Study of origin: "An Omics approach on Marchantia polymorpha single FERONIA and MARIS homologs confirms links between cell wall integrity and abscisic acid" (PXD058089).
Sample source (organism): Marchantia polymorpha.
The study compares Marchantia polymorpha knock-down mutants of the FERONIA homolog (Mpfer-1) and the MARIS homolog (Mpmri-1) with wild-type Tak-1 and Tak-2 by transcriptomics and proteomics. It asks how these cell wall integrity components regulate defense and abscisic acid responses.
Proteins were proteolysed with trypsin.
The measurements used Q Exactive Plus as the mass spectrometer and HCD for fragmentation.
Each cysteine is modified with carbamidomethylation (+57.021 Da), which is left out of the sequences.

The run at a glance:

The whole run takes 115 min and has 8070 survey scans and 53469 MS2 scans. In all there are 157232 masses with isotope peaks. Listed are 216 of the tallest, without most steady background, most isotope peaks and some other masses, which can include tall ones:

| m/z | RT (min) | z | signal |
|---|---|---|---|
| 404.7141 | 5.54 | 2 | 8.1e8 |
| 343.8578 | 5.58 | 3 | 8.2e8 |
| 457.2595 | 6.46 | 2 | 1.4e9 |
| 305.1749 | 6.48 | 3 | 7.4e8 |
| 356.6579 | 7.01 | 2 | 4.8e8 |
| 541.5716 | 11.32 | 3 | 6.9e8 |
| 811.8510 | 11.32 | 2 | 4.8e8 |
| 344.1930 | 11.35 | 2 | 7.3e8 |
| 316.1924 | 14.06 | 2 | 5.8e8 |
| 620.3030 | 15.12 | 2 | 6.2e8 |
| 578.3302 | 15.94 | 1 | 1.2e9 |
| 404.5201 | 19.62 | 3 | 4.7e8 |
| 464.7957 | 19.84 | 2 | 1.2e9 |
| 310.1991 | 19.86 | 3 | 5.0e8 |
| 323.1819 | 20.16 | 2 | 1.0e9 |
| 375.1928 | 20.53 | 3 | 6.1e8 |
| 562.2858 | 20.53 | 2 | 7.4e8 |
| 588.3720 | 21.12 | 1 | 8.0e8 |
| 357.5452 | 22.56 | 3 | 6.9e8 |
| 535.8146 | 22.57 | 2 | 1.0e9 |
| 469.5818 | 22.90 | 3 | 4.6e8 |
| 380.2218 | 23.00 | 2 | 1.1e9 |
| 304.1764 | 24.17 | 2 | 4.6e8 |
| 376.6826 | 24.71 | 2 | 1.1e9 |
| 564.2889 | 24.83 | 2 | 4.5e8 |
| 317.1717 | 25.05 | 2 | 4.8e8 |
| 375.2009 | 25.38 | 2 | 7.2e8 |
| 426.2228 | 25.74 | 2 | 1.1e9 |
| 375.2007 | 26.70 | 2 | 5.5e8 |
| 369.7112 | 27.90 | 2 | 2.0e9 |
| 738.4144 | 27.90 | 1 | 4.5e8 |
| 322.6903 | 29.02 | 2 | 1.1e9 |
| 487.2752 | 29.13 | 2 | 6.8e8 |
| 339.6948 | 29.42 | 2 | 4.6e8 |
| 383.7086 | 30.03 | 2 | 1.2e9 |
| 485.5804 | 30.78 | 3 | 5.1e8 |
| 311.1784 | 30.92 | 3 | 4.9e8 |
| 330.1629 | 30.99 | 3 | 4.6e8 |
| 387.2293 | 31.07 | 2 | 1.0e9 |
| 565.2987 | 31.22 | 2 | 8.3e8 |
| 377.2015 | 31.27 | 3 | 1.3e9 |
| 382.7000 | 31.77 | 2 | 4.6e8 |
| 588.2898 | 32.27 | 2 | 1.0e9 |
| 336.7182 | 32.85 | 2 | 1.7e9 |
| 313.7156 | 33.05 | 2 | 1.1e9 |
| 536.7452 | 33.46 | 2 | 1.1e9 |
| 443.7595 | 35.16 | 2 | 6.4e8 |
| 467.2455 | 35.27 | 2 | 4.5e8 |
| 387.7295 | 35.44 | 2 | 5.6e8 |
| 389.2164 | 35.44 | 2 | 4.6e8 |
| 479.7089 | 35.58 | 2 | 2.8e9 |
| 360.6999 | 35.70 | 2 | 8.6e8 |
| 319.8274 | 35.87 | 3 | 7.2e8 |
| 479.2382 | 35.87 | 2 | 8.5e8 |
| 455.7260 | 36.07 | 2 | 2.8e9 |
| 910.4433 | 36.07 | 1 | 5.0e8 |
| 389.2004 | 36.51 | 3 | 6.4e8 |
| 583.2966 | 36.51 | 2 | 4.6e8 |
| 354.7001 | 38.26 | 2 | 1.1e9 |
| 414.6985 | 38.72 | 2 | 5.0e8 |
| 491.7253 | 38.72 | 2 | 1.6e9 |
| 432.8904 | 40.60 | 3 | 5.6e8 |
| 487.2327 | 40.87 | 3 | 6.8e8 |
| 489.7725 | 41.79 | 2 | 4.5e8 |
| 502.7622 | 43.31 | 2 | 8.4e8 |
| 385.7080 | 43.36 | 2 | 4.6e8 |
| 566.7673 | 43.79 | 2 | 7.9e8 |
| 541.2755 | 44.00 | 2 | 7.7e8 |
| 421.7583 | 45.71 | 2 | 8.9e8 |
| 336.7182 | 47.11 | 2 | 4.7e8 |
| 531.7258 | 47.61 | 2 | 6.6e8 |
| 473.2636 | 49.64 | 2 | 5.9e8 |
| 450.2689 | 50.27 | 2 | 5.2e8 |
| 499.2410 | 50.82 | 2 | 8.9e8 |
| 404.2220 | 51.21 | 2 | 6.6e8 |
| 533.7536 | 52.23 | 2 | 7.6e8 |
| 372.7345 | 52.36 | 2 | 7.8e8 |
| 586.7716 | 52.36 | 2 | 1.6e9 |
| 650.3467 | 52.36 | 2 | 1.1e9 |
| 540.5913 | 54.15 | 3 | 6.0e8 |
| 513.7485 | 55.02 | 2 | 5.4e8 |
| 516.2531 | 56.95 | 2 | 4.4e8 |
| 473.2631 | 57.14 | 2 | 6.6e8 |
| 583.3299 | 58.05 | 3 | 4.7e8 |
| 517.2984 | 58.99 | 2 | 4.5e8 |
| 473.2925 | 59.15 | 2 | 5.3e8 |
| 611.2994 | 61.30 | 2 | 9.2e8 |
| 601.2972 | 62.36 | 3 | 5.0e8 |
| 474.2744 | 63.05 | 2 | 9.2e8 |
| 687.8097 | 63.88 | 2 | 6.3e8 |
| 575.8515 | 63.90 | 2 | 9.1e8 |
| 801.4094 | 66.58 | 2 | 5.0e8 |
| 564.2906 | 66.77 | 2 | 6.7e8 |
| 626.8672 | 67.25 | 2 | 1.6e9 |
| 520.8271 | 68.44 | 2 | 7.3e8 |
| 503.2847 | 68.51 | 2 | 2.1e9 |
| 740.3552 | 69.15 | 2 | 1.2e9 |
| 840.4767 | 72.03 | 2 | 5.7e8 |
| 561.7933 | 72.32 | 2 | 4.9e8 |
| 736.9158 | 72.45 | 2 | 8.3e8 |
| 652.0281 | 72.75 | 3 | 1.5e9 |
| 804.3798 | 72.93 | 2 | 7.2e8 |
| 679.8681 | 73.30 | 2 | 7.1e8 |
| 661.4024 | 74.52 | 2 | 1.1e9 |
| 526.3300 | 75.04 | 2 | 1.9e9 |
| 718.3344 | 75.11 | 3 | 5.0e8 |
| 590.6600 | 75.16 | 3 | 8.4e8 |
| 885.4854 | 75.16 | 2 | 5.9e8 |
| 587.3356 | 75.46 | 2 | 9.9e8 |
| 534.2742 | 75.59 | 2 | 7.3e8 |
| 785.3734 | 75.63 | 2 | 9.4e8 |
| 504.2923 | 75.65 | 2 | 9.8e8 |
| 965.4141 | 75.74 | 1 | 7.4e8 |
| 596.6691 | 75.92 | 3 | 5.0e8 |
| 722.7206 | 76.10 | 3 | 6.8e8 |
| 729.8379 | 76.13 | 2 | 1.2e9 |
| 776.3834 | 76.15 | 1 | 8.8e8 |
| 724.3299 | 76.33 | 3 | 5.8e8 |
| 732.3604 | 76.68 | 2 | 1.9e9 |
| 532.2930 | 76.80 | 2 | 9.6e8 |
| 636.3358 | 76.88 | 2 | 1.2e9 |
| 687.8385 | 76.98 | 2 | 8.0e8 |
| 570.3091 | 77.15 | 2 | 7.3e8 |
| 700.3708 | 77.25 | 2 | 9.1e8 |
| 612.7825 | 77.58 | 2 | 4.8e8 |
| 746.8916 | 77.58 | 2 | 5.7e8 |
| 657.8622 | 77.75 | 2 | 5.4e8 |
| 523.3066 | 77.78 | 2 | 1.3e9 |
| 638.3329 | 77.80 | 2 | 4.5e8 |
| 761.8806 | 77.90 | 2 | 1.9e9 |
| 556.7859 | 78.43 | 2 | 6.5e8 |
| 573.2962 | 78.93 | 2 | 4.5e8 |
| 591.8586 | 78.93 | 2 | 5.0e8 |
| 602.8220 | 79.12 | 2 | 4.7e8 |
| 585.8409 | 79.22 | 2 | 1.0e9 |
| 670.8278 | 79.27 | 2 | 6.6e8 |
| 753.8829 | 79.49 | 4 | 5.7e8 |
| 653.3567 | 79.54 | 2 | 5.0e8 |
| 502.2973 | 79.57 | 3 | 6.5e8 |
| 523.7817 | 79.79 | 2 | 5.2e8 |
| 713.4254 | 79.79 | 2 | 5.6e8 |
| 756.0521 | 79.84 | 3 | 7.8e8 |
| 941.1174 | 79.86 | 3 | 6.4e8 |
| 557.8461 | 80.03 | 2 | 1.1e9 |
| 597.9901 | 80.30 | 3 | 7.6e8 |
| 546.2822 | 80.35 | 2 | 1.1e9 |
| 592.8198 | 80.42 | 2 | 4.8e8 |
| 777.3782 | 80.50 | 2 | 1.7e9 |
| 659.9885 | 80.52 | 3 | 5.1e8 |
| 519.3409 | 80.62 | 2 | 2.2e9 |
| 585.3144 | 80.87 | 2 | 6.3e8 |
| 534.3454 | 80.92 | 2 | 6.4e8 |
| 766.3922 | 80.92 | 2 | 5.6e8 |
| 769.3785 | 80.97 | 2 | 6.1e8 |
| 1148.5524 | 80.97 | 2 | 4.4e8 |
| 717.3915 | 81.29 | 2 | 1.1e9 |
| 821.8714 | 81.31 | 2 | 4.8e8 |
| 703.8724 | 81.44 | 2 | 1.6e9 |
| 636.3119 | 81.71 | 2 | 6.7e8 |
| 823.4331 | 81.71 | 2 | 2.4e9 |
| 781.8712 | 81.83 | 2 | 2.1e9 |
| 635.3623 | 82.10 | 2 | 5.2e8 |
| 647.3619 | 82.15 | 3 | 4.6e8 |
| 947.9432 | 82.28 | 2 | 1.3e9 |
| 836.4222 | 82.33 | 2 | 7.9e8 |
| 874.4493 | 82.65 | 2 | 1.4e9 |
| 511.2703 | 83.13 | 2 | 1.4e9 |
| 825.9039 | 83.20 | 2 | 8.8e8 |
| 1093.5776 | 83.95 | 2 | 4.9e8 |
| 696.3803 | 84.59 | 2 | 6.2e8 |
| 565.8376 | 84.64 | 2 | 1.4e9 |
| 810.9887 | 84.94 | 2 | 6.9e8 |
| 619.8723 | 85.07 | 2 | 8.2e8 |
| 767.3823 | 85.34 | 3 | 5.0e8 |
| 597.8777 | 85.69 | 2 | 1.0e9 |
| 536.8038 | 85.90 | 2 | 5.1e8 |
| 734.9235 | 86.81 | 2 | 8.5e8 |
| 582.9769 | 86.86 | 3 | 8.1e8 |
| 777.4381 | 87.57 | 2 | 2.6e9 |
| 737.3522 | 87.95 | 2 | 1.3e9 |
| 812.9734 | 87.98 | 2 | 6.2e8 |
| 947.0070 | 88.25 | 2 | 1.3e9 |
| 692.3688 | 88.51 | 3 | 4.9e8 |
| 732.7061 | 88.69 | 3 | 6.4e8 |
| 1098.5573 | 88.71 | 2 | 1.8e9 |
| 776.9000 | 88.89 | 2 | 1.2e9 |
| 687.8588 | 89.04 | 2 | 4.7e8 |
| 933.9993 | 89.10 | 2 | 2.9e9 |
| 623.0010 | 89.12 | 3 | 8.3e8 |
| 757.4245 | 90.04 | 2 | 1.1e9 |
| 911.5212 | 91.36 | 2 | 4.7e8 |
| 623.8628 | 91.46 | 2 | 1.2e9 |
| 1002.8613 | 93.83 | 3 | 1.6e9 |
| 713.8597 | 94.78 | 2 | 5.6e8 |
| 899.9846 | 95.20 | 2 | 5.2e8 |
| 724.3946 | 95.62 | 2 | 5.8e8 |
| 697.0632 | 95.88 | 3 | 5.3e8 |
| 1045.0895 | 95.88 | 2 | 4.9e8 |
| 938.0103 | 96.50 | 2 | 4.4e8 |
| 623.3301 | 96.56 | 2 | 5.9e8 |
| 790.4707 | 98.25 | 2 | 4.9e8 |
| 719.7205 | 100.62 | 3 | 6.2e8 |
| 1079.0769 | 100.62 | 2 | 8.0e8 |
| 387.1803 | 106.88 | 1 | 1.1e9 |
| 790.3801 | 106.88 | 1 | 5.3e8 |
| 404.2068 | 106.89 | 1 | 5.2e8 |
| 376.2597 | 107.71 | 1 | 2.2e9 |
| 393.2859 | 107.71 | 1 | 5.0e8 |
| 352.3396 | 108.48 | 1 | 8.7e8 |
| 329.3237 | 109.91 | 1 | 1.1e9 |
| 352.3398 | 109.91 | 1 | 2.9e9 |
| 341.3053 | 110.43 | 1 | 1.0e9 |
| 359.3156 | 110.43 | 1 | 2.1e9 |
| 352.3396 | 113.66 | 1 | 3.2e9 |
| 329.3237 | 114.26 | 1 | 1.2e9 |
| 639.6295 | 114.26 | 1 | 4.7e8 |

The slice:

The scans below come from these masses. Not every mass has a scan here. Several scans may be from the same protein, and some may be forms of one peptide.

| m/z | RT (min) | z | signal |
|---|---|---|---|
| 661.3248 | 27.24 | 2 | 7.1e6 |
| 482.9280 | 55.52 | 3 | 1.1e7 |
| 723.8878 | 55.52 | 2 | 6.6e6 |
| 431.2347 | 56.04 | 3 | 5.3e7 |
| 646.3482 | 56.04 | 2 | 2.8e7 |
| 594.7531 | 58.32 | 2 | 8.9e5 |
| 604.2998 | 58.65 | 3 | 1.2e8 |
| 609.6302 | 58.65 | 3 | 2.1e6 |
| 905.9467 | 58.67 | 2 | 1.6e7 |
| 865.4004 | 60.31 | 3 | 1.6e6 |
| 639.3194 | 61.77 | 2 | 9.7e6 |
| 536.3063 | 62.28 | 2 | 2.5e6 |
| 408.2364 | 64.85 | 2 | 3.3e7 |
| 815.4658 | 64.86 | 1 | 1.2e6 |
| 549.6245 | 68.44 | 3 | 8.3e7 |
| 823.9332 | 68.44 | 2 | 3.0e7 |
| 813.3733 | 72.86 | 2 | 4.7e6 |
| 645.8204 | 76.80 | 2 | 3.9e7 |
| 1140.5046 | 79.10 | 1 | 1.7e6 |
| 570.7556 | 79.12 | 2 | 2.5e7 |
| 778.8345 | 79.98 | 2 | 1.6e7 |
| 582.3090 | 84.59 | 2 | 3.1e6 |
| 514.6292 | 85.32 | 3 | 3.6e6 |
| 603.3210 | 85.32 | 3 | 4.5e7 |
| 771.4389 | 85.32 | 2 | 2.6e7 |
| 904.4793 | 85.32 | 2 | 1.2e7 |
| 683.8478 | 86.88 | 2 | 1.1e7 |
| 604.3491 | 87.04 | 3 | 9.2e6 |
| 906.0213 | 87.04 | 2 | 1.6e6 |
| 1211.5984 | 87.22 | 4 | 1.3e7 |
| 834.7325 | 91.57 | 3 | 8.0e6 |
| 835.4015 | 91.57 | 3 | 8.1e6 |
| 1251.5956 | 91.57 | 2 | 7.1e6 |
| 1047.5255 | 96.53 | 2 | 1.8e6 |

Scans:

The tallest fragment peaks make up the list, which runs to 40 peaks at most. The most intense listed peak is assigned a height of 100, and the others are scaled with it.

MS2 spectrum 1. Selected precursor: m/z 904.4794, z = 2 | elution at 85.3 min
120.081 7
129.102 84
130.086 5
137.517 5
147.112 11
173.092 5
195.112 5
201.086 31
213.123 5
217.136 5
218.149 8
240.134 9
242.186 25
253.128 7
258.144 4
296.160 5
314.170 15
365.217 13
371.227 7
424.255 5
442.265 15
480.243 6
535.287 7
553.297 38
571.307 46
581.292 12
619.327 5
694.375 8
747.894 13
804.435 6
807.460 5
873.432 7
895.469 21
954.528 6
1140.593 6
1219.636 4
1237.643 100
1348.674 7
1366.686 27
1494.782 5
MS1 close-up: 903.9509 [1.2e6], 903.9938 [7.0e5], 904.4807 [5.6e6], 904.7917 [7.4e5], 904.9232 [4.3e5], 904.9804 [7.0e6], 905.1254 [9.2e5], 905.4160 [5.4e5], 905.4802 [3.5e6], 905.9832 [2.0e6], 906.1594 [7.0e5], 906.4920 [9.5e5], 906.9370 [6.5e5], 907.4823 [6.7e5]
Top hit: EALKEPGEFLLTDFAK
Confidence: 99%
Matched peaks: 120.081: Imm-F; 129.102: y1-H2O; 130.086: y1-NH3; 147.112: y1; 173.092: a2; 201.086: b2; 218.149: y2; 240.134: int. KE-H2O; 242.186: int. LK; 258.144: int. KE; 296.160: b3-H2O; 314.170: b3; 365.217: y3; 371.227: int. LKE; 424.255: b4-H2O; 442.265: b4; 480.243: y4; 553.297: b5-H2O; 571.307: b5; 581.292: y5; 619.327: y11++; 694.375: y6; 747.894: y13++; 804.435: y14++; 807.460: y7; 895.469: precursor-H2O++; 954.528: y8; 1140.593: y10; 1219.636: y11-H2O; 1237.643: y11; 1348.674: y12-H2O; 1366.686: y12; 1494.782: y13

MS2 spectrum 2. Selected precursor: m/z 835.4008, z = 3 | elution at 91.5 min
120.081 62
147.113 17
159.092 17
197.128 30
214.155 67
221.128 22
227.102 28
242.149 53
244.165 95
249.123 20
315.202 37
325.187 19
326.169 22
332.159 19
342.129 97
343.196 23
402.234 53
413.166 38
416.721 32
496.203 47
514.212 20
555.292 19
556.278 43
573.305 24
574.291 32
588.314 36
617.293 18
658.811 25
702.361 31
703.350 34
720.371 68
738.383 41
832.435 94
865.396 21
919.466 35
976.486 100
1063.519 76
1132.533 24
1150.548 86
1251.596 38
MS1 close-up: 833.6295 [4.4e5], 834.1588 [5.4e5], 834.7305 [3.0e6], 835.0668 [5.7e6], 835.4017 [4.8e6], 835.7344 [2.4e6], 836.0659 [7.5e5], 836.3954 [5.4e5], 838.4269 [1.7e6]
Top hit: QLTFTFPEDATTSSGSPFWSAPK with an M+2 precursor
Confidence: 99%
Matched peaks: 120.081: Imm-F; 147.113: y1; 159.092: Imm-W; 214.155: a2; 221.128: int. TF-CO; 227.102: int. PE; 242.149: b2; 244.165: y2; 249.123: int. TF; 315.202: y3; 325.187: b3-H2O; 326.169: b3-NH3; 332.159: int. SPF; 342.129: int. PED; 343.196: b3; 402.234: y4; 413.166: int. PEDA; 416.721: y7++; 514.212: int. PEDAT; 573.305: b5-H2O; 574.291: b5-NH3; 588.314: y5; 617.293: y12-H2O++; 720.371: b6-H2O; 738.383: b6; 832.435: y7; 919.466: y8; 976.486: y9; 1063.519: y10; 1132.533: b10-H2O; 1150.548: b10; 1251.596: b11

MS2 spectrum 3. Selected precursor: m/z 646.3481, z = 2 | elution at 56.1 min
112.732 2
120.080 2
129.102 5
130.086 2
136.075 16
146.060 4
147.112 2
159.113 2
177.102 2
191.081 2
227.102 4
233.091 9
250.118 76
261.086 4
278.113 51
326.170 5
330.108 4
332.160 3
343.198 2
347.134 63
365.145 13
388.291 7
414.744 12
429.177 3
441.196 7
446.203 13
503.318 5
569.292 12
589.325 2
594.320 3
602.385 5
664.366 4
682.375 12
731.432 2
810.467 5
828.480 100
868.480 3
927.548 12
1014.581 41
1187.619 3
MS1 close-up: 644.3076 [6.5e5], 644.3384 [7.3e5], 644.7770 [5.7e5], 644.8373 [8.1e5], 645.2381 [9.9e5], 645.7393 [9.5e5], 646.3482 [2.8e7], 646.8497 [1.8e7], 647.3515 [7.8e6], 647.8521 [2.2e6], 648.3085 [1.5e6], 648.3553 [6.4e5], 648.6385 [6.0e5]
Top hit: NYSVPEVDKLK
Confidence: 99%
Matched peaks: 129.102: y1-H2O; 130.086: y1-NH3; 136.075: Imm-Y; 147.112: y1; 227.102: int. PE; 250.118: a2; 261.086: b2-NH3; 278.113: b2; 326.170: int. VPE; 343.198: int. VDK; 347.134: b3-H2O; 365.145: b3; 388.291: y3; 414.744: y7++; 441.196: int. PEVD; 446.203: b4-H2O; 503.318: y4; 569.292: int. PEVDK; 589.325: y10++; 602.385: y5; 682.375: int. PEVDKL; 731.432: y6; 810.467: y7-H2O; 828.480: y7; 927.548: y8; 1014.581: y9

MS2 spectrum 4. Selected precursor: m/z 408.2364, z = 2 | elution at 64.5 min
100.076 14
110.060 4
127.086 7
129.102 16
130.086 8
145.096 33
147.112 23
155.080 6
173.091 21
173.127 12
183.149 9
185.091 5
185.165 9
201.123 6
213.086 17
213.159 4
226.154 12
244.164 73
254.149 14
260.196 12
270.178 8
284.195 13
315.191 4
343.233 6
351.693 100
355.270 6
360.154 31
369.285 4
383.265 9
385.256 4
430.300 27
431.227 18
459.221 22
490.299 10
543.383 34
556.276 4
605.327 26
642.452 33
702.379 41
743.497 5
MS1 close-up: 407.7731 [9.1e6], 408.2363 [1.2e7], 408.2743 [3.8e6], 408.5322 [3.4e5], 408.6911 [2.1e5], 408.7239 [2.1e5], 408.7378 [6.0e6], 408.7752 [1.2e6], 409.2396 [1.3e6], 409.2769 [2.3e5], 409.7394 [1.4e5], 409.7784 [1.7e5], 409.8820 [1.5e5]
Top hit: LPDFVPK
Confidence: 99%
Matched peaks: 129.102: y1-H2O; 130.086: y1-NH3; 147.112: y1; 183.149: a2; 185.091: int. PD-CO; 213.086: int. PD; 226.154: y2-H2O; 244.164: y2; 343.233: y3; 351.693: y6++; 360.154: int. PDF; 459.221: int. PDFV; 490.299: y4; 556.276: int. PDFVP; 605.327: y5; 702.379: y6

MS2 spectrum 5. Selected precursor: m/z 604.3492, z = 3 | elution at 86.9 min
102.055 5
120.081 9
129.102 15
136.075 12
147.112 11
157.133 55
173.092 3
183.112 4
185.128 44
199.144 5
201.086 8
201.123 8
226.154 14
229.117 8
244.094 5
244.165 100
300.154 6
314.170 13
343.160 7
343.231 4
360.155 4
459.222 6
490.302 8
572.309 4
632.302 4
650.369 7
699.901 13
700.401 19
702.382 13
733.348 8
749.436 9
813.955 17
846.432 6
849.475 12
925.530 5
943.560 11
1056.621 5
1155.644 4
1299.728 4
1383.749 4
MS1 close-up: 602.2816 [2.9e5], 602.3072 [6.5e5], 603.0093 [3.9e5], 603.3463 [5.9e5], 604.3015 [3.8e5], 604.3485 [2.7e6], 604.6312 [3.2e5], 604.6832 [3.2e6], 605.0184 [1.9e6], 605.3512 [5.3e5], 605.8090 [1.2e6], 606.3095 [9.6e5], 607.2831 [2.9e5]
Against scan 4, this peptide measures about 995.57 Da heavier. Shared peaks include scan 4's y1, y2, y3, y4 and y6. Shifted by that mass, divided by the ion's charge: scan 4's y6++ to 849.475 (y15++ here).
Top hit: LAEVVDQIKLPDFVPK
Confidence: 99%
Matched peaks: 102.055: Imm-E; 120.081: Imm-F; 129.102: y1-H2O; 147.112: y1; 157.133: a2; 173.092: int. AE-CO; 185.128: b2; 199.144: int. VV; 201.086: int. AE; 201.123: int. EV-CO; 226.154: y2-H2O; 229.117: int. EV; 244.094: int. DQ; 244.165: y2; 300.154: int. AEV; 314.170: b3; 343.160: int. VDQ; 343.231: y3; 360.155: int. PDF; 459.222: int. PDFV; 490.302: y4; 650.369: y11++; 699.901: y12++; 700.401: y12++ 13C; 702.382: y6; 749.436: y13++; 813.955: y14++; 849.475: y15++; 943.560: y8; 1299.728: y11

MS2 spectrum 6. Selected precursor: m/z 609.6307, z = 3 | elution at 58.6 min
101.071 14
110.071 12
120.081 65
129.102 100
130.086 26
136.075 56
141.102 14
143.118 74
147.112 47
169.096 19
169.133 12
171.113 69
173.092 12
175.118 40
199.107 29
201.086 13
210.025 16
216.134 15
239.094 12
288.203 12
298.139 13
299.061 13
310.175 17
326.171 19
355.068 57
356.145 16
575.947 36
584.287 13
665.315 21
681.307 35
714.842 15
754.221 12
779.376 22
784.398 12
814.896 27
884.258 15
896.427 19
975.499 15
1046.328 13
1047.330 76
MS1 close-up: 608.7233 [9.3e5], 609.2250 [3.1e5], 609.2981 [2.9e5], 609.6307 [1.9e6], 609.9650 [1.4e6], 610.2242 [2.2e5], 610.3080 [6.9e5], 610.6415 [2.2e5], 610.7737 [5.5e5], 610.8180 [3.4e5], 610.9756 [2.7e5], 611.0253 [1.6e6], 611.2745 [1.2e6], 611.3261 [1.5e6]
Top hit: TPAEANSFLSKP(ox)EEYK
Confidence: 35%
Matched peaks: 120.081: Imm-F; 129.102: y1-H2O; 130.086: y1-NH3; 136.075: Imm-Y; 147.112: y1; 171.113: a2; 199.107: b2; 298.139: int. PAE; 310.175: y2; 575.947: y15+++; 681.307: y5; 714.842: y12++; 779.376: y13++; 814.896: y14++; 896.427: y7

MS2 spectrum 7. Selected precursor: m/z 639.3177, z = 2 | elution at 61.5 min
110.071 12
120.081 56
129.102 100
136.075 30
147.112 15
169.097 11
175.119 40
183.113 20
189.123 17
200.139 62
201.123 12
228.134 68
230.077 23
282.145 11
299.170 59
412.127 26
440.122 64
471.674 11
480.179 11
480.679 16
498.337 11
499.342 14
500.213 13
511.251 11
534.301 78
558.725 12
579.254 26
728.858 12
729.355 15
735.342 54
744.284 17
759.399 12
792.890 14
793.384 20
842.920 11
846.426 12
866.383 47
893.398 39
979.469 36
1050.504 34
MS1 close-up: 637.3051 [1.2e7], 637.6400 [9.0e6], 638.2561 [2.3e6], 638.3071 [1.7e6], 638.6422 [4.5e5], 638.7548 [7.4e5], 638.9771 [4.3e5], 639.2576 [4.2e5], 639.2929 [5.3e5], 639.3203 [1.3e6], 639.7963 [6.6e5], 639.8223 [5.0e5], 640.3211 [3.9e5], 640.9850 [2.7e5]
Top hit: NLALMGVSCGQK
Confidence: 99%
Matched peaks: 129.102: y1-H2O; 147.112: y1; 200.139: a2; 228.134: b2; 282.145: b3-NH3; 299.170: b3; 579.254: y5; 735.342: y7; 866.383: y8; 979.469: y9; 1050.504: y10

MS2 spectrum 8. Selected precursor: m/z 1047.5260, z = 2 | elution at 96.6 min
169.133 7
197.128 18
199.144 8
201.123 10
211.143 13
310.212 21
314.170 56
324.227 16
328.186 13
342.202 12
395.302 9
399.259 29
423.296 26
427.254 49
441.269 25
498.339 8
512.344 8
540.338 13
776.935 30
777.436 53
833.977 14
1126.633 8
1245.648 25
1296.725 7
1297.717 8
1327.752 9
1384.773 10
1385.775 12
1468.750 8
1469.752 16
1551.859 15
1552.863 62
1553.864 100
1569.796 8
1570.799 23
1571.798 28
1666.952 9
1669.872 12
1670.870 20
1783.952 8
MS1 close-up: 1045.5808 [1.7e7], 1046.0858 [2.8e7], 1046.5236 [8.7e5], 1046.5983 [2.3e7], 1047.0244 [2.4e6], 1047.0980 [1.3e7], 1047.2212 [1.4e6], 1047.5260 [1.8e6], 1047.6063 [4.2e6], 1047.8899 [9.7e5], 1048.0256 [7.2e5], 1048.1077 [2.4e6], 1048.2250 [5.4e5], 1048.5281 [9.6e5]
Top hit: no confident match

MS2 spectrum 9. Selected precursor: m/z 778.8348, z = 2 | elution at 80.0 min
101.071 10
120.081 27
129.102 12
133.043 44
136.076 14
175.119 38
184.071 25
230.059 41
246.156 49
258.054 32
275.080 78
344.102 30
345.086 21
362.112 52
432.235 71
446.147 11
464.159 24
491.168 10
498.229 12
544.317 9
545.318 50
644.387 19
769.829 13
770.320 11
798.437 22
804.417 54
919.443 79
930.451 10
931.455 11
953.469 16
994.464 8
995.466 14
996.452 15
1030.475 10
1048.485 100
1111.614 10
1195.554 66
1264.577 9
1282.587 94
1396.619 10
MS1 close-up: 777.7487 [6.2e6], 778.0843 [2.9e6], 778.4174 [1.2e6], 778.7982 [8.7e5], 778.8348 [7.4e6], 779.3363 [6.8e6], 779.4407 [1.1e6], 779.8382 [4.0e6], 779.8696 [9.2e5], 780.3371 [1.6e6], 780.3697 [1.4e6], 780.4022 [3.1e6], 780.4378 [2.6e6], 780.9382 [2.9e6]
Top hit: CNSFEDCVLWAR
Confidence: 99%
Matched peaks: 120.081: Imm-F; 133.043: a1; 175.119: y1; 246.156: y2; 258.054: b2-NH3; 275.080: b2; 344.102: b3-H2O; 345.086: b3-NH3; 362.112: b3; 432.235: y3; 491.168: b4-H2O; 545.318: y4; 644.387: y5; 769.829: precursor-H2O++; 770.320: precursor-NH3++; 804.417: y6; 919.443: y7; 1030.475: y8-H2O; 1048.485: y8; 1195.554: y9; 1264.577: y10-H2O; 1282.587: y10; 1396.619: y11

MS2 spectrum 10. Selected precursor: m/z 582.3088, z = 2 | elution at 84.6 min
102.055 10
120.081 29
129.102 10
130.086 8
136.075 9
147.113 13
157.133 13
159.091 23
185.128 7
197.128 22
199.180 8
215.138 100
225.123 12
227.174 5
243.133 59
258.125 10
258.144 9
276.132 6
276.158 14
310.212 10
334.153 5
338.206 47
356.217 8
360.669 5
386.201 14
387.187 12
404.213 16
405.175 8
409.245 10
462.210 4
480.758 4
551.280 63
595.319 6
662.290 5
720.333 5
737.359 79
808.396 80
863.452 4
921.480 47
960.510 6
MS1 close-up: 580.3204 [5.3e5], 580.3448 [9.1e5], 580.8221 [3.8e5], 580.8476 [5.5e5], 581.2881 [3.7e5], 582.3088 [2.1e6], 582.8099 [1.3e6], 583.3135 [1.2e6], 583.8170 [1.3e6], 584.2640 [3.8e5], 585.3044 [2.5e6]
Top hit: ELLAWFQEK
Confidence: 99%
Matched peaks: 102.055: a1; 120.081: Imm-F; 129.102: y1-H2O; 130.086: y1-NH3; 147.113: y1; 157.133: int. LA-CO; 159.091: Imm-W; 185.128: int. LA; 199.180: int. LL-CO; 215.138: a2; 225.123: b2-H2O; 227.174: int. LL; 243.133: b2; 258.125: int. AW; 258.144: y2-H2O; 276.132: int. FQ; 276.158: y2; 334.153: int. WF; 338.206: b3-H2O; 356.217: b3; 360.669: y5-NH3++; 386.201: y3-H2O; 387.187: y3-NH3; 404.213: y3; 405.175: int. FQE; 409.245: b4-H2O; 462.210: int. WFQ; 551.280: y4; 595.319: b5-H2O; 720.333: y5-NH3; 737.359: y5; 808.396: y6; 921.480: y7

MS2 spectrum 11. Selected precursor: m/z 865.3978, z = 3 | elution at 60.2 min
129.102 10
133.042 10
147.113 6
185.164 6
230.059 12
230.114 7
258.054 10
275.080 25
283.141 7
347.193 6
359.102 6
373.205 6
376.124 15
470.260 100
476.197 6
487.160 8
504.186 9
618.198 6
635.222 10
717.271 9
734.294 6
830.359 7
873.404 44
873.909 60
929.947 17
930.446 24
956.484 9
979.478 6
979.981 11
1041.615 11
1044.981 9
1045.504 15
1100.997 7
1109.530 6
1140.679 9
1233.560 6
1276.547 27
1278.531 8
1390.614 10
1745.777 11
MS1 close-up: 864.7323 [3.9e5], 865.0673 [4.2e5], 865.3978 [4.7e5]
Top hit: CNTQMVIPNATENYGASRDPPEK with an M+2 precursor
Confidence: 70%
Competing matches: CNTQMVIPN(deam)ATENYGASRDPPEK with an M+1 precursor (15%)
Matched peaks for the first candidate: 129.102: y1-H2O; 133.042: a1; 147.113: y1; 230.114: int. TQ; 258.054: b2-NH3; 275.080: b2; 283.141: int. PNA; 359.102: b3-NH3; 373.205: y3; 376.124: b3; 470.260: y4; 487.160: b4-NH3; 504.186: b4; 618.198: b5-NH3; 635.222: b5; 717.271: b6-NH3; 734.294: b6; 830.359: b7-NH3; 873.404: y16++; 873.909: y16++ 13C; 929.947: y17++; 930.446: y17++ 13C; 956.484: y9; 979.478: y18++; 979.981: y18++ 13C; 1745.777: y16

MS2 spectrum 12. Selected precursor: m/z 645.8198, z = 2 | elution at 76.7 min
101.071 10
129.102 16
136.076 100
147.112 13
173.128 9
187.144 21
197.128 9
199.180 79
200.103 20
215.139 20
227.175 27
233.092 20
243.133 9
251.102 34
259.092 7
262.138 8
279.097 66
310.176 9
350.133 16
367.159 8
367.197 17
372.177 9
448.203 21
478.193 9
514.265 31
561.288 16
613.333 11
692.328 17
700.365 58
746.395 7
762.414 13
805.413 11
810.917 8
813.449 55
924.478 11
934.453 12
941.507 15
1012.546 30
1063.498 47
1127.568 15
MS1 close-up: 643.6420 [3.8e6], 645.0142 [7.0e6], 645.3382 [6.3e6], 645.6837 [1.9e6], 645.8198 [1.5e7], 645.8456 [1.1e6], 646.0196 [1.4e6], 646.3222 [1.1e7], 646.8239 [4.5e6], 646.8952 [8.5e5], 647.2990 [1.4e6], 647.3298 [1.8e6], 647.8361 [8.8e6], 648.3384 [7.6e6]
Top hit: YDAQISVFGYK
Confidence: 99%
Matched peaks: 101.071: Imm-Q; 129.102: y1-H2O; 136.076: Imm-Y; 147.112: y1; 200.103: int. AQ; 251.102: a2; 279.097: b2; 310.176: y2; 350.133: b3; 367.197: y3; 478.193: b4; 514.265: y4; 613.333: y5; 700.365: y6; 813.449: y7; 924.478: y8-NH3; 941.507: y8; 1012.546: y9; 1127.568: y10

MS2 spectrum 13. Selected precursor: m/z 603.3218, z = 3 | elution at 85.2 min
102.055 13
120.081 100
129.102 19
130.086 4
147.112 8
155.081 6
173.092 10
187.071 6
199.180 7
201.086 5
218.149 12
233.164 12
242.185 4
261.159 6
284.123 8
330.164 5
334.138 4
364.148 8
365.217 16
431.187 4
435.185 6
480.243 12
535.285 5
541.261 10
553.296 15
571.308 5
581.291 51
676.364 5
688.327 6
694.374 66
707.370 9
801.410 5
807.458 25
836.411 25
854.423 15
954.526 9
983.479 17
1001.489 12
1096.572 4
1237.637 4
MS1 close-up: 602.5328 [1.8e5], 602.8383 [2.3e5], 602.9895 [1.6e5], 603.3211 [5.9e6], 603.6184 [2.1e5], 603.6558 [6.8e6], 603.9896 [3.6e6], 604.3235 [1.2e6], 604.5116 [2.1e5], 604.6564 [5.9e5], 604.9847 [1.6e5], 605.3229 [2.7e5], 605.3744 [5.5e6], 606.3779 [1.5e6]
The same neutral mass as scan 1, at another charge and at about the same time. Recurring here: scan 1's y2, y3, y4, y5, y6, y7, y8 and y11.
Top hit: EALKEPGEFLLTDFAK
Confidence: 99%
Matched peaks: 102.055: a1; 120.081: Imm-F; 129.102: y1-H2O; 130.086: y1-NH3; 147.112: y1; 155.081: int. PG; 173.092: a2; 187.071: int. GE; 201.086: b2; 218.149: y2; 233.164: int. FL-CO; 242.185: int. LK; 261.159: int. FL; 284.123: int. EPG; 330.164: int. LTD; 334.138: int. GEF; 364.148: int. TDF; 365.217: y3; 431.187: int. PGEF; 435.185: int. TDFA; 480.243: y4; 553.296: b5-H2O; 571.308: b5; 581.291: y5; 676.364: y6-H2O; 694.374: y6; 707.370: b7-H2O; 807.458: y7; 836.411: b8-H2O; 854.423: b8; 954.526: y8; 983.479: b9-H2O; 1001.489: b9; 1096.572: b10-H2O; 1237.637: y11

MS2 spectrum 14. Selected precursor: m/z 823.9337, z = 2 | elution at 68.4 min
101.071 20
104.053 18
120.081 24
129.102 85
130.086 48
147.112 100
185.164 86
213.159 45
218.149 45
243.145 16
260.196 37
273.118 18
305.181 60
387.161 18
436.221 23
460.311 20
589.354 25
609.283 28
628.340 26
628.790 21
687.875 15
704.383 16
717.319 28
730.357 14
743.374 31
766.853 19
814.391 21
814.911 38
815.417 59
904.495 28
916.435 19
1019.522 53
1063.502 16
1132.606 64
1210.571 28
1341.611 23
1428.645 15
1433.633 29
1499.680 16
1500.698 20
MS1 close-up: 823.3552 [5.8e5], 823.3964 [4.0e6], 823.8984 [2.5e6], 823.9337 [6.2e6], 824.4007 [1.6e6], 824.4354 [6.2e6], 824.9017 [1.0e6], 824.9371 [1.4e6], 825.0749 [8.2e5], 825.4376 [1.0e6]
Top hit: SGQNKLDSIDESLLK
Confidence: 99%
Matched peaks: 101.071: Imm-Q; 129.102: y1-H2O; 130.086: y1-NH3; 147.112: y1; 243.145: int. NK; 260.196: y2; 273.118: b3; 387.161: b4; 460.311: y4; 589.354: y5; 628.340: b6; 628.790: b12-H2O++; 687.875: y12++; 704.383: y6; 815.417: precursor-NH3++; 904.495: y8; 1019.522: y9; 1132.606: y10

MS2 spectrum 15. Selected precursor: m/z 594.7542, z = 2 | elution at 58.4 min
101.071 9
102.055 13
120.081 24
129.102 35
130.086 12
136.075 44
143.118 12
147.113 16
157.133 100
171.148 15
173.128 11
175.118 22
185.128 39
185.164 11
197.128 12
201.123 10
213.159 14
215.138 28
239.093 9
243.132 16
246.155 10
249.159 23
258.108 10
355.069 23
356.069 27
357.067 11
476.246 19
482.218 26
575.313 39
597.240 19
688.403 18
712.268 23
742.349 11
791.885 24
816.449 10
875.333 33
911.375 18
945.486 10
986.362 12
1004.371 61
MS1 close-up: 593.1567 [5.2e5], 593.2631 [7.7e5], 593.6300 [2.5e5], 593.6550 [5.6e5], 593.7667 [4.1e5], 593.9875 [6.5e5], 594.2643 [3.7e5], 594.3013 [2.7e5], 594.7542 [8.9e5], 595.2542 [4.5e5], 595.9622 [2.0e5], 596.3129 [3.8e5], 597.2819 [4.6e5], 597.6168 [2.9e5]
Top hit: AIEYDDFCR
Confidence: 99%
Matched peaks: 102.055: Imm-E; 120.081: Imm-F; 136.075: Imm-Y; 157.133: a2; 175.118: y1; 185.128: b2; 215.138: int. IE-CO; 243.132: int. IE; 482.218: y3; 597.240: y4; 712.268: y5; 875.333: y6; 986.362: y7-H2O; 1004.371: y7

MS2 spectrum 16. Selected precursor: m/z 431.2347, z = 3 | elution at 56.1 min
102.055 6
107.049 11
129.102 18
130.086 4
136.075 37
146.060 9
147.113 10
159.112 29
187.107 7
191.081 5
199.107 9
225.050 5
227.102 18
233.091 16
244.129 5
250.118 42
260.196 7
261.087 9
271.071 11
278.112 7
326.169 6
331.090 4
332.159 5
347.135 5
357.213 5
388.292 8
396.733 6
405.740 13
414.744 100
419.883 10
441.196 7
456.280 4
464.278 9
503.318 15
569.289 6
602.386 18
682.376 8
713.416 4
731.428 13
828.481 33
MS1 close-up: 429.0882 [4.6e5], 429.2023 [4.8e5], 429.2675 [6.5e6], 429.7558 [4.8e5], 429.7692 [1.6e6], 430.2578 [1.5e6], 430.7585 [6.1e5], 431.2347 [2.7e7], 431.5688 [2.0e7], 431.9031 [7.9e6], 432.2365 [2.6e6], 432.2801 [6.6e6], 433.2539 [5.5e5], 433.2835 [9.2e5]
The same neutral mass as scan 3, at another charge and at about the same time. Recurring here: scan 3's b2, y1, y3, y4, y5, y6, y7 and y7++.
Top hit: NYSVPEVDKLK
Confidence: 99%
Matched peaks: 102.055: Imm-E; 129.102: y1-H2O; 130.086: y1-NH3; 136.075: Imm-Y; 147.113: y1; 159.112: int. SV-CO; 187.107: int. SV; 199.107: int. PE-CO; 227.102: int. PE; 244.129: int. DK; 250.118: a2; 260.196: y2; 261.087: b2-NH3; 278.112: b2; 326.169: int. VPE; 347.135: b3-H2O; 357.213: y6-H2O++; 388.292: y3; 405.740: y7-H2O++; 414.744: y7++; 441.196: int. PEVD; 456.280: int. VDKL; 464.278: y8++; 503.318: y4; 569.289: int. PEVDK; 602.386: y5; 682.376: int. PEVDKL; 713.416: y6-H2O; 731.428: y6; 828.481: y7

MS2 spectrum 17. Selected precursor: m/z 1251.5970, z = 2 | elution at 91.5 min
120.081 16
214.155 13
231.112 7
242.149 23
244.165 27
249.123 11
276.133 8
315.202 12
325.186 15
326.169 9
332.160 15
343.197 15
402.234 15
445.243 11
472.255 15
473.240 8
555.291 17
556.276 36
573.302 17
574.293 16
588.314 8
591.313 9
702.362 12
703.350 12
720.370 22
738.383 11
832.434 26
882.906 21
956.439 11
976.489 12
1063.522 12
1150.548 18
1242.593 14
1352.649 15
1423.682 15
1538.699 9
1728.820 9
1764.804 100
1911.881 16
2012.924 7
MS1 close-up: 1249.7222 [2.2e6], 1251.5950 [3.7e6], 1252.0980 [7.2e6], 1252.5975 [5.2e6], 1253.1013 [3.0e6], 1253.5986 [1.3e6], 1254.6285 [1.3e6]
Top hit: QLTFTFPEDATTSSGSPFWSAPK
Confidence: 99%
Matched peaks: 120.081: Imm-F; 214.155: a2; 231.112: int. TF-H2O; 242.149: b2; 244.165: y2; 249.123: int. TF; 315.202: y3; 325.186: b3-H2O; 326.169: b3-NH3; 332.160: int. SPF; 343.197: b3; 402.234: y4; 472.255: b4-H2O; 473.240: b4-NH3; 573.302: b5-H2O; 574.293: b5-NH3; 588.314: y5; 591.313: b5; 720.370: b6-H2O; 738.383: b6; 832.434: y7; 882.906: y17++; 956.439: y18++; 976.489: y9; 1063.522: y10; 1150.548: b10; 1242.593: precursor-H2O++; 1423.682: y14; 1538.699: y15; 1764.804: y17; 1911.881: y18; 2012.924: y19

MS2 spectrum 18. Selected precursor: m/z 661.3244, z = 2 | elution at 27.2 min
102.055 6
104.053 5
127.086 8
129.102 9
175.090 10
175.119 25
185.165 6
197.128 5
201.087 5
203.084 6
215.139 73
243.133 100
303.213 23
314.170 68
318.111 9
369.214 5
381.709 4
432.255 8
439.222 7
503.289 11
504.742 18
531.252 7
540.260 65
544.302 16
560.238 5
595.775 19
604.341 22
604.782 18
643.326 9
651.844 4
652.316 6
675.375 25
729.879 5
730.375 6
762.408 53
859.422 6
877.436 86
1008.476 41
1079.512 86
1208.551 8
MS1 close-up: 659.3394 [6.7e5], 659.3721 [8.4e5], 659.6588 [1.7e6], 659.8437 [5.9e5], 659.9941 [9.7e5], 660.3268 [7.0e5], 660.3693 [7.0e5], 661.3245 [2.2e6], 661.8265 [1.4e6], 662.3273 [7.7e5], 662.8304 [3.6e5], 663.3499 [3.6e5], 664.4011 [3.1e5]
Top hit: LEAMDSATAEKR
Confidence: 99%
Matched peaks: 102.055: Imm-E; 104.053: Imm-M; 175.090: int. AM-CO; 175.119: y1; 201.087: int. EA; 203.084: int. AM; 215.139: a2; 243.133: b2; 303.213: y2; 314.170: b3; 318.111: int. AMD; 381.709: y7++; 432.255: y3; 439.222: y8++; 503.289: y4; 504.742: y9++; 531.252: y10-H2O++; 540.260: y10++; 560.238: b5; 595.775: y11-H2O++; 604.341: y5; 604.782: y11++; 652.316: precursor-H2O++; 675.375: y6; 762.408: y7; 859.422: y8-H2O; 877.436: y8; 1008.476: y9; 1079.512: y10; 1208.551: y11

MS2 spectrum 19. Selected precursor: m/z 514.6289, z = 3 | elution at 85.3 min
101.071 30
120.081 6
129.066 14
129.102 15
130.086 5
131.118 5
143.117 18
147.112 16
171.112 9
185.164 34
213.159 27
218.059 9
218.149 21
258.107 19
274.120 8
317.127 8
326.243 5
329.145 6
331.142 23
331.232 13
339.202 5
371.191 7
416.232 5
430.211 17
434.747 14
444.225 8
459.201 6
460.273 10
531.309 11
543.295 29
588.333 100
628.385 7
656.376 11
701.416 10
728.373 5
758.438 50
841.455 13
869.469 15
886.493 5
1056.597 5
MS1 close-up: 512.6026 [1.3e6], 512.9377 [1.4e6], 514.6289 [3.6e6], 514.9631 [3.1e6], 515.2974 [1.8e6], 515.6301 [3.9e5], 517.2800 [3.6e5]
Top hit: VLICGLQGLGAEIAK
Confidence: 99%
Matched peaks: 101.071: Imm-Q; 129.066: int. GA; 129.102: y1-H2O; 130.086: y1-NH3; 143.117: int. GL-CO; 147.112: y1; 171.112: int. GL; 185.164: a2; 213.159: b2; 218.059: int. CG; 218.149: y2; 258.107: int. GAE; 274.120: int. IC; 326.243: b3; 331.142: int. ICG; 331.232: y3; 371.191: int. LGAE; 434.747: y9-H2O++; 444.225: int. LICG; 459.201: int. CGLQ; 460.273: y4; 531.309: y5; 543.295: b5; 588.333: y6; 628.385: a6; 656.376: b6; 701.416: y7; 758.438: y8; 841.455: b8; 869.469: y9-NH3; 886.493: y9; 1056.597: y11

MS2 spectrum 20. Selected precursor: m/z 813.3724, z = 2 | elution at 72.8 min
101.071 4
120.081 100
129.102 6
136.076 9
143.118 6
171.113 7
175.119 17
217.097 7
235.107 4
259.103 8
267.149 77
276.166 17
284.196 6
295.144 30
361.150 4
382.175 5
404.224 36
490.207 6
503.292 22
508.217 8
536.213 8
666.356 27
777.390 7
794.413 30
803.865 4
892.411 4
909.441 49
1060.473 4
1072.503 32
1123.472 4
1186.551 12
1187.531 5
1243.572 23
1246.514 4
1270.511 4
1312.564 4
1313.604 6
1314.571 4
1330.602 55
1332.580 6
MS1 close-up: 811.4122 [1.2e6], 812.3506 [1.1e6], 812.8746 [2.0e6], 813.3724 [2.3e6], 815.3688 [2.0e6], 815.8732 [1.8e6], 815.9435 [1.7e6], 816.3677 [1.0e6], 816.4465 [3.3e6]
Top hit: FFSGNYDQYVQTR with an M+1 precursor
Confidence: 99%
Matched peaks: 101.071: Imm-Q; 120.081: Imm-F; 136.076: Imm-Y; 175.119: y1; 217.097: int. FS-H2O; 235.107: int. FS; 259.103: int. SGN; 267.149: a2; 276.166: y2; 295.144: b2; 382.175: b3; 404.224: y3; 503.292: y4; 536.213: b5-NH3; 666.356: y5; 777.390: y6-NH3; 794.413: y6; 803.865: precursor-H2O++; 892.411: y7-NH3; 909.441: y7; 1072.503: y8; 1186.551: y9; 1243.572: y10; 1330.602: y11

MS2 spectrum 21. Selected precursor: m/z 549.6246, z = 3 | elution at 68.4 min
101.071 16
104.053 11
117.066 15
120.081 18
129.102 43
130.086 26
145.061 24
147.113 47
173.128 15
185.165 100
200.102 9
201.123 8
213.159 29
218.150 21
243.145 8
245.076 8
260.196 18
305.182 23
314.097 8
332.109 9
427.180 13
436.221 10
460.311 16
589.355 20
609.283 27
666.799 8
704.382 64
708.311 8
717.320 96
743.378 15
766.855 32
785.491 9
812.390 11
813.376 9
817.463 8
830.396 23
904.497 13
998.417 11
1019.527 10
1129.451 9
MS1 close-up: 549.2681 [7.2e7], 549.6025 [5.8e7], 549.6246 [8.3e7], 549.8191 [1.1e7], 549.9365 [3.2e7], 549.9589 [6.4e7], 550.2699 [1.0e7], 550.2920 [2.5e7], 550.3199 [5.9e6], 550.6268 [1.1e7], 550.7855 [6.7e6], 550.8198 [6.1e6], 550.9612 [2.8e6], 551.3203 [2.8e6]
Same neutral mass as scan 14, at another charge and at about the same time. Recurring here: scan 14's y1, y2, y4, y5, y6, y8 and y9.
Top hit: SGQNKLDSIDESLLK
Confidence: 99%
Matched peaks: 101.071: Imm-Q; 117.066: a2; 129.102: y1-H2O; 130.086: y1-NH3; 145.061: b2; 147.113: y1; 260.196: y2; 314.097: int. DES-H2O; 332.109: int. DES; 460.311: y4; 589.355: y5; 704.382: y6; 812.390: b8-H2O; 813.376: b8-NH3; 817.463: y7; 830.396: b8; 904.497: y8; 1019.527: y9

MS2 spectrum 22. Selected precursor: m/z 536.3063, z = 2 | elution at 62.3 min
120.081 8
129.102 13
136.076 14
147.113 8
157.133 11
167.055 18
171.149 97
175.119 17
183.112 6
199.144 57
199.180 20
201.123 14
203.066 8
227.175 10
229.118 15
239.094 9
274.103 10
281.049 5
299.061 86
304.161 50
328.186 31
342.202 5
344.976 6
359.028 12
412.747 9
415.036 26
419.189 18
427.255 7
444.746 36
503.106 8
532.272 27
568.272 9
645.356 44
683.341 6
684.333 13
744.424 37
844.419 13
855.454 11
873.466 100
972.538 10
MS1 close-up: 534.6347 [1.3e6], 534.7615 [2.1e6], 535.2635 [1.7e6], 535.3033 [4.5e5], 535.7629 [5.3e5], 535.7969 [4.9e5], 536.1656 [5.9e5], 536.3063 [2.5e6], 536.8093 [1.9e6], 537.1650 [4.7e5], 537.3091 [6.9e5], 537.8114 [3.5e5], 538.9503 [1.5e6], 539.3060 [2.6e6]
Top hit: VVEVLIDER
Confidence: 99%
Matched peaks: 171.149: a2; 175.119: y1; 199.144: b2; 199.180: int. LI-CO; 201.123: int. VE-CO; 227.175: int. LI; 229.118: int. VE; 304.161: y2; 328.186: b3; 342.202: int. EVL; 419.189: y3; 427.255: b4; 532.272: y4; 645.356: y5; 744.424: y6; 855.454: y7-H2O; 873.466: y7; 972.538: y8

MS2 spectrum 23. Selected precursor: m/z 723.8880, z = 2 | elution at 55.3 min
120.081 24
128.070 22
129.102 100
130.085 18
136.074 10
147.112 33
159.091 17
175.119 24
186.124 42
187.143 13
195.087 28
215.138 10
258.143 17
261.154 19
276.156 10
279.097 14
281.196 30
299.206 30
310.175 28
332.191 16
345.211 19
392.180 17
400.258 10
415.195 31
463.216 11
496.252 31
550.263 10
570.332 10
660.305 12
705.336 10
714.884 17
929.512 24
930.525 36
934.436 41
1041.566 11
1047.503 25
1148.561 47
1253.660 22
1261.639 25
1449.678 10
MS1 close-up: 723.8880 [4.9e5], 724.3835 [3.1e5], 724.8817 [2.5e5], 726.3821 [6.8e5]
Top hit: GKLTLTDDDVIEK
Confidence: 99%
Matched peaks: 129.102: y1-H2O; 130.085: y1-NH3; 147.112: y1; 186.124: b2; 258.143: y2-H2O; 276.156: y2; 281.196: b3-H2O; 299.206: b3; 400.258: b4; 714.884: precursor-H2O++; 934.436: y8; 1047.503: y9; 1148.561: y10; 1261.639: y11

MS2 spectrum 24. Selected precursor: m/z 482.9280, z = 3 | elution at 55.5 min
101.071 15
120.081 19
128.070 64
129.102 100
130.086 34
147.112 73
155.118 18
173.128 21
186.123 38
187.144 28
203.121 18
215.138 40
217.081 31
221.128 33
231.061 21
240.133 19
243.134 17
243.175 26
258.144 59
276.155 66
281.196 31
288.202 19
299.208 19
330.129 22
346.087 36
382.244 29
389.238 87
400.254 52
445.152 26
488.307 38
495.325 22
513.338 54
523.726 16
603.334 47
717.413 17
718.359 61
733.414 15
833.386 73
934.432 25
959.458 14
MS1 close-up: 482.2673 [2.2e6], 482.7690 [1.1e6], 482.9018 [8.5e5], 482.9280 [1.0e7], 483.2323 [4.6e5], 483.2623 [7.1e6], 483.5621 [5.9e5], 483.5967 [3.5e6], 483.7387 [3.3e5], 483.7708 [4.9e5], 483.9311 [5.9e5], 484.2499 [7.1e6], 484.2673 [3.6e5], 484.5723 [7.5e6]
Same neutral mass as scan 23, at another charge and at about the same time. Shared peaks include scan 23's b2, b3, b4, y1, y2 and y8.
Top hit: GKLTLTDDDVIEK
Confidence: 99%
Matched peaks: 129.102: y1-H2O; 130.086: y1-NH3; 147.112: y1; 186.123: b2; 187.144: int. LT-CO; 215.138: int. LT; 217.081: int. TD; 231.061: int. DD; 243.134: int. IE; 258.144: y2-H2O; 276.155: y2; 281.196: b3-H2O; 299.208: b3; 330.129: int. DDV; 346.087: int. DDD; 382.244: b4-H2O; 389.238: y3; 400.254: b4; 445.152: int. DDDV; 488.307: y4; 495.325: b5-H2O; 513.338: b5; 603.334: y5; 718.359: y6; 833.386: y7; 934.432: y8; 959.458: b9

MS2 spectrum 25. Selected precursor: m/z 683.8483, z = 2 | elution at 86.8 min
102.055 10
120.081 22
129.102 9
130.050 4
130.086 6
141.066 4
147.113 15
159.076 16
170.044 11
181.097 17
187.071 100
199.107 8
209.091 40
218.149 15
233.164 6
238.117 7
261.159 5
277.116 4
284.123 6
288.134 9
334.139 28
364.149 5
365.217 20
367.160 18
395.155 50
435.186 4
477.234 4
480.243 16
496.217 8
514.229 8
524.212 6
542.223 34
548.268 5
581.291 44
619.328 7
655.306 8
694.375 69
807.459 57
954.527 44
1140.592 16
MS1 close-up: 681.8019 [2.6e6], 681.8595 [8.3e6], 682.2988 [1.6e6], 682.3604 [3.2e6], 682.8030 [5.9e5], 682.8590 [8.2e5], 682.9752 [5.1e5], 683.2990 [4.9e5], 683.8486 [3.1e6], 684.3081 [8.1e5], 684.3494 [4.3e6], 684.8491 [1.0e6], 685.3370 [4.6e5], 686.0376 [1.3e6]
Against scan 13, the neutral mass is about 441.26 Da lighter. The peaks in common include scan 13's y1, y2, y3, y4, y5, y6, y7 and y8.
Top hit: EPGEFLLTDFAK
Confidence: 99%
Matched peaks: 102.055: a1; 120.081: Imm-F; 129.102: y1-H2O; 130.086: y1-NH3; 147.113: y1; 159.076: int. GE-CO; 187.071: int. GE; 199.107: a2; 209.091: b2-H2O; 218.149: y2; 233.164: int. FL-CO; 261.159: int. FL; 277.116: int. EF; 284.123: b3; 334.139: int. GEF; 364.149: int. TDF; 365.217: y3; 395.155: b4-H2O; 435.186: int. TDFA; 477.234: int. LTDF; 480.243: y4; 542.223: b5-H2O; 581.291: y5; 619.328: y11++; 655.306: b6-H2O; 694.375: y6; 807.459: y7; 954.527: y8; 1140.592: y10

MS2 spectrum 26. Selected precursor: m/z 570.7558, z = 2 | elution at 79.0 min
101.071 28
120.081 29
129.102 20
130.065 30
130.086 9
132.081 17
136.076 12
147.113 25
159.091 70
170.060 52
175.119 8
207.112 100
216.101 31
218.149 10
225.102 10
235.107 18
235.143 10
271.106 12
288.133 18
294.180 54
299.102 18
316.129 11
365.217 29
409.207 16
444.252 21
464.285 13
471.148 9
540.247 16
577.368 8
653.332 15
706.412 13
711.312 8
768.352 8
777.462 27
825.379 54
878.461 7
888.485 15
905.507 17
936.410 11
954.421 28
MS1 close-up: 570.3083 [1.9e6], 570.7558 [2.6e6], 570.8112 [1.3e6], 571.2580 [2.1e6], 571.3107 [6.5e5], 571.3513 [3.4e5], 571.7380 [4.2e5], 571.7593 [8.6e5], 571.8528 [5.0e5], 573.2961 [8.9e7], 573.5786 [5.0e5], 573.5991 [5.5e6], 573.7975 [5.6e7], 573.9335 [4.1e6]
Top hit: WEGDIMDFK
Confidence: 99%
Matched peaks: 120.081: Imm-F; 129.102: y1-H2O; 130.086: y1-NH3; 147.113: y1; 159.091: Imm-W; 288.133: a2; 294.180: y2; 316.129: b2; 409.207: y3; 540.247: y4; 653.332: y5; 768.352: y6; 825.379: y7; 936.410: y8-H2O; 954.421: y8
Probably co-isolated: SFQAELVFAK (2+), giving 218.149: y2; 235.107: b2; 365.217: y3; 464.285: y4; 577.368: y5; 706.412: y6; 905.507: y8

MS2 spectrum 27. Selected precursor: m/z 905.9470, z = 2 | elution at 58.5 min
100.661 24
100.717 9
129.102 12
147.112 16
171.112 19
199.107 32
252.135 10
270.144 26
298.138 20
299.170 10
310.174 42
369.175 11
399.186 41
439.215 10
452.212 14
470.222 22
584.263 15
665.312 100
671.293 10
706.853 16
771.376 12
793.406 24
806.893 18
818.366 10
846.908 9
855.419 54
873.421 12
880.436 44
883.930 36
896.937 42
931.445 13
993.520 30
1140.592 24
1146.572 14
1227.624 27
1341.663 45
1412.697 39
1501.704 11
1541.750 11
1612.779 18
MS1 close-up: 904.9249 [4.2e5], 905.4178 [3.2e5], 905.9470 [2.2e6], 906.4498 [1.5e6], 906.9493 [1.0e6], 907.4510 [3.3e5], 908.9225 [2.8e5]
Top hit: TPAEANSFLSKPEEYK
Confidence: 99%
Matched peaks: 129.102: y1-H2O; 147.112: y1; 171.112: a2; 199.107: b2; 252.135: b3-H2O; 270.144: b3; 298.138: int. PAE; 310.174: y2; 369.175: int. PAEA; 399.186: b4; 439.215: y3; 452.212: b5-H2O; 470.222: b5; 584.263: b6; 665.312: y5; 671.293: b7; 706.853: y12++; 771.376: y13++; 793.406: y6; 806.893: y14++; 818.366: b8; 846.908: y15-NH3++; 855.419: y15++; 880.436: y7; 896.937: precursor-H2O++; 931.445: b9; 993.520: y8; 1140.592: y9; 1146.572: b11; 1227.624: y10; 1341.663: y11; 1412.697: y12; 1501.704: b14; 1541.750: y13; 1612.779: y14

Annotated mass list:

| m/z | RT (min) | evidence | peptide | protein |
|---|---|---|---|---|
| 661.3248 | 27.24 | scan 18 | LEAMDSATAEKR | ABC transporter domain-containing protein (A0A176VG92) |
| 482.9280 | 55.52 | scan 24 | GKLTLTDDDVIEK | E1 ubiquitin-activating enzyme (A0A176VKI0) |
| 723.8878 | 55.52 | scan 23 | GKLTLTDDDVIEK | E1 ubiquitin-activating enzyme (A0A176VKI0) |
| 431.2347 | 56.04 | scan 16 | NYSVPEVDKLK | E1 ubiquitin-activating enzyme (A0A176VKI0) |
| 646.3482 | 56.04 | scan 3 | NYSVPEVDKLK | E1 ubiquitin-activating enzyme (A0A176VKI0) |
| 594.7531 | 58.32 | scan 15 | AIEYDDFCR | E1 ubiquitin-activating enzyme (A0A176VKI0) |
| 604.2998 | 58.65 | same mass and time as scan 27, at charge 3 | TPAEANSFLSKPEEYK | E1 ubiquitin-activating enzyme (A0A176VKI0) |
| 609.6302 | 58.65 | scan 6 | TPAEANSFLSKP(ox)EEYK (only a guess) | E1 ubiquitin-activating enzyme (A0A176VKI0), if the peptide is right |
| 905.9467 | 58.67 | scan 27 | TPAEANSFLSKPEEYK | E1 ubiquitin-activating enzyme (A0A176VKI0) |
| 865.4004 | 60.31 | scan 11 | CNTQMVIPNATENYGASRDPPEK with an M+2 precursor (uncertain) | E1 ubiquitin-activating enzyme (A0A176VKI0) |
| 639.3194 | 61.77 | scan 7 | NLALMGVSCGQK | E1 ubiquitin-activating enzyme (A0A176VKI0) |
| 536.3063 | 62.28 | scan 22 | VVEVLIDER | E1 ubiquitin-activating enzyme (A0A176VKI0) |
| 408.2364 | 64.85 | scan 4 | LPDFVPK | E1 ubiquitin-activating enzyme (A0A176VKI0) |
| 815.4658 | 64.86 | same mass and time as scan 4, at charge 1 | LPDFVPK | E1 ubiquitin-activating enzyme (A0A176VKI0) |
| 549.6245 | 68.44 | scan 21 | SGQNKLDSIDESLLK | E1 ubiquitin-activating enzyme (A0A176VKI0) |
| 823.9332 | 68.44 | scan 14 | SGQNKLDSIDESLLK | E1 ubiquitin-activating enzyme (A0A176VKI0) |
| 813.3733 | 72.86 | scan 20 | FFSGNYDQYVQTR with an M+1 precursor | ABC transporter domain-containing protein (A0A176VG92) |
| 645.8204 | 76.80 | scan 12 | YDAQISVFGYK | E1 ubiquitin-activating enzyme (A0A176VKI0) |
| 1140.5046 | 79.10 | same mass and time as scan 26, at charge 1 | WEGDIMDFK | ABC transporter domain-containing protein (A0A176VG92) |
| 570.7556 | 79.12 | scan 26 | WEGDIMDFK | ABC transporter domain-containing protein (A0A176VG92) |
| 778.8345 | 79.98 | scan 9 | CNSFEDCVLWAR | E1 ubiquitin-activating enzyme (A0A176VKI0) |
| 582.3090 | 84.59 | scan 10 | ELLAWFQEK | E1 ubiquitin-activating enzyme (A0A176VKI0) |
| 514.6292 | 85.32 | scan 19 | VLICGLQGLGAEIAK | E1 ubiquitin-activating enzyme (A0A176VKI0) |
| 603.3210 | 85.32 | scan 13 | EALKEPGEFLLTDFAK | E1 ubiquitin-activating enzyme (A0A176VKI0) |
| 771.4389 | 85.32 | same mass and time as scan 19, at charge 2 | VLICGLQGLGAEIAK | E1 ubiquitin-activating enzyme (A0A176VKI0) |
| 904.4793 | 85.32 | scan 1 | EALKEPGEFLLTDFAK | E1 ubiquitin-activating enzyme (A0A176VKI0) |
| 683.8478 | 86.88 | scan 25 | EPGEFLLTDFAK | E1 ubiquitin-activating enzyme (A0A176VKI0) |
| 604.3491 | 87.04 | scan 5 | LAEVVDQIKLPDFVPK | E1 ubiquitin-activating enzyme (A0A176VKI0) |
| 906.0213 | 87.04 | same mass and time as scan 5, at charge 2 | LAEVVDQIKLPDFVPK | E1 ubiquitin-activating enzyme (A0A176VKI0) |
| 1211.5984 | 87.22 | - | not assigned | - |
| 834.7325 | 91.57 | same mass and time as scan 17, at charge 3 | QLTFTFPEDATTSSGSPFWSAPK | E1 ubiquitin-activating enzyme (A0A176VKI0) |
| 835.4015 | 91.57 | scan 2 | QLTFTFPEDATTSSGSPFWSAPK with an M+2 precursor | E1 ubiquitin-activating enzyme (A0A176VKI0) |
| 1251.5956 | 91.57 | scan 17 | QLTFTFPEDATTSSGSPFWSAPK | E1 ubiquitin-activating enzyme (A0A176VKI0) |
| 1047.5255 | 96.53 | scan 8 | not assigned | - |

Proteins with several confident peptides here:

- Scans 1, 2, 3, 4, 5, 7, 9, 10, 11, 12, 13, 14, 15, 16, 17, 19, 21, 22, 23, 24, 25 and 27: 17 peptides of E1 ubiquitin-activating enzyme (AXG93_421s1070, A0A176VKI0). These scans cover residues 74-88, 171-179, 310-325, 372-386, 451-461, 486-510, 605-627, 659-674, 692-712, 725-747, 791-806, 879-889 and 974-982 of its 1055 residues. Scan 6 may belong here too.
- Scans 18, 20 and 26: 3 peptides of ABC transporter domain-containing protein (AXG93_698s1310, A0A176VG92). These scans cover residues 289-300, 398-410 and 685-693 of its 702 residues.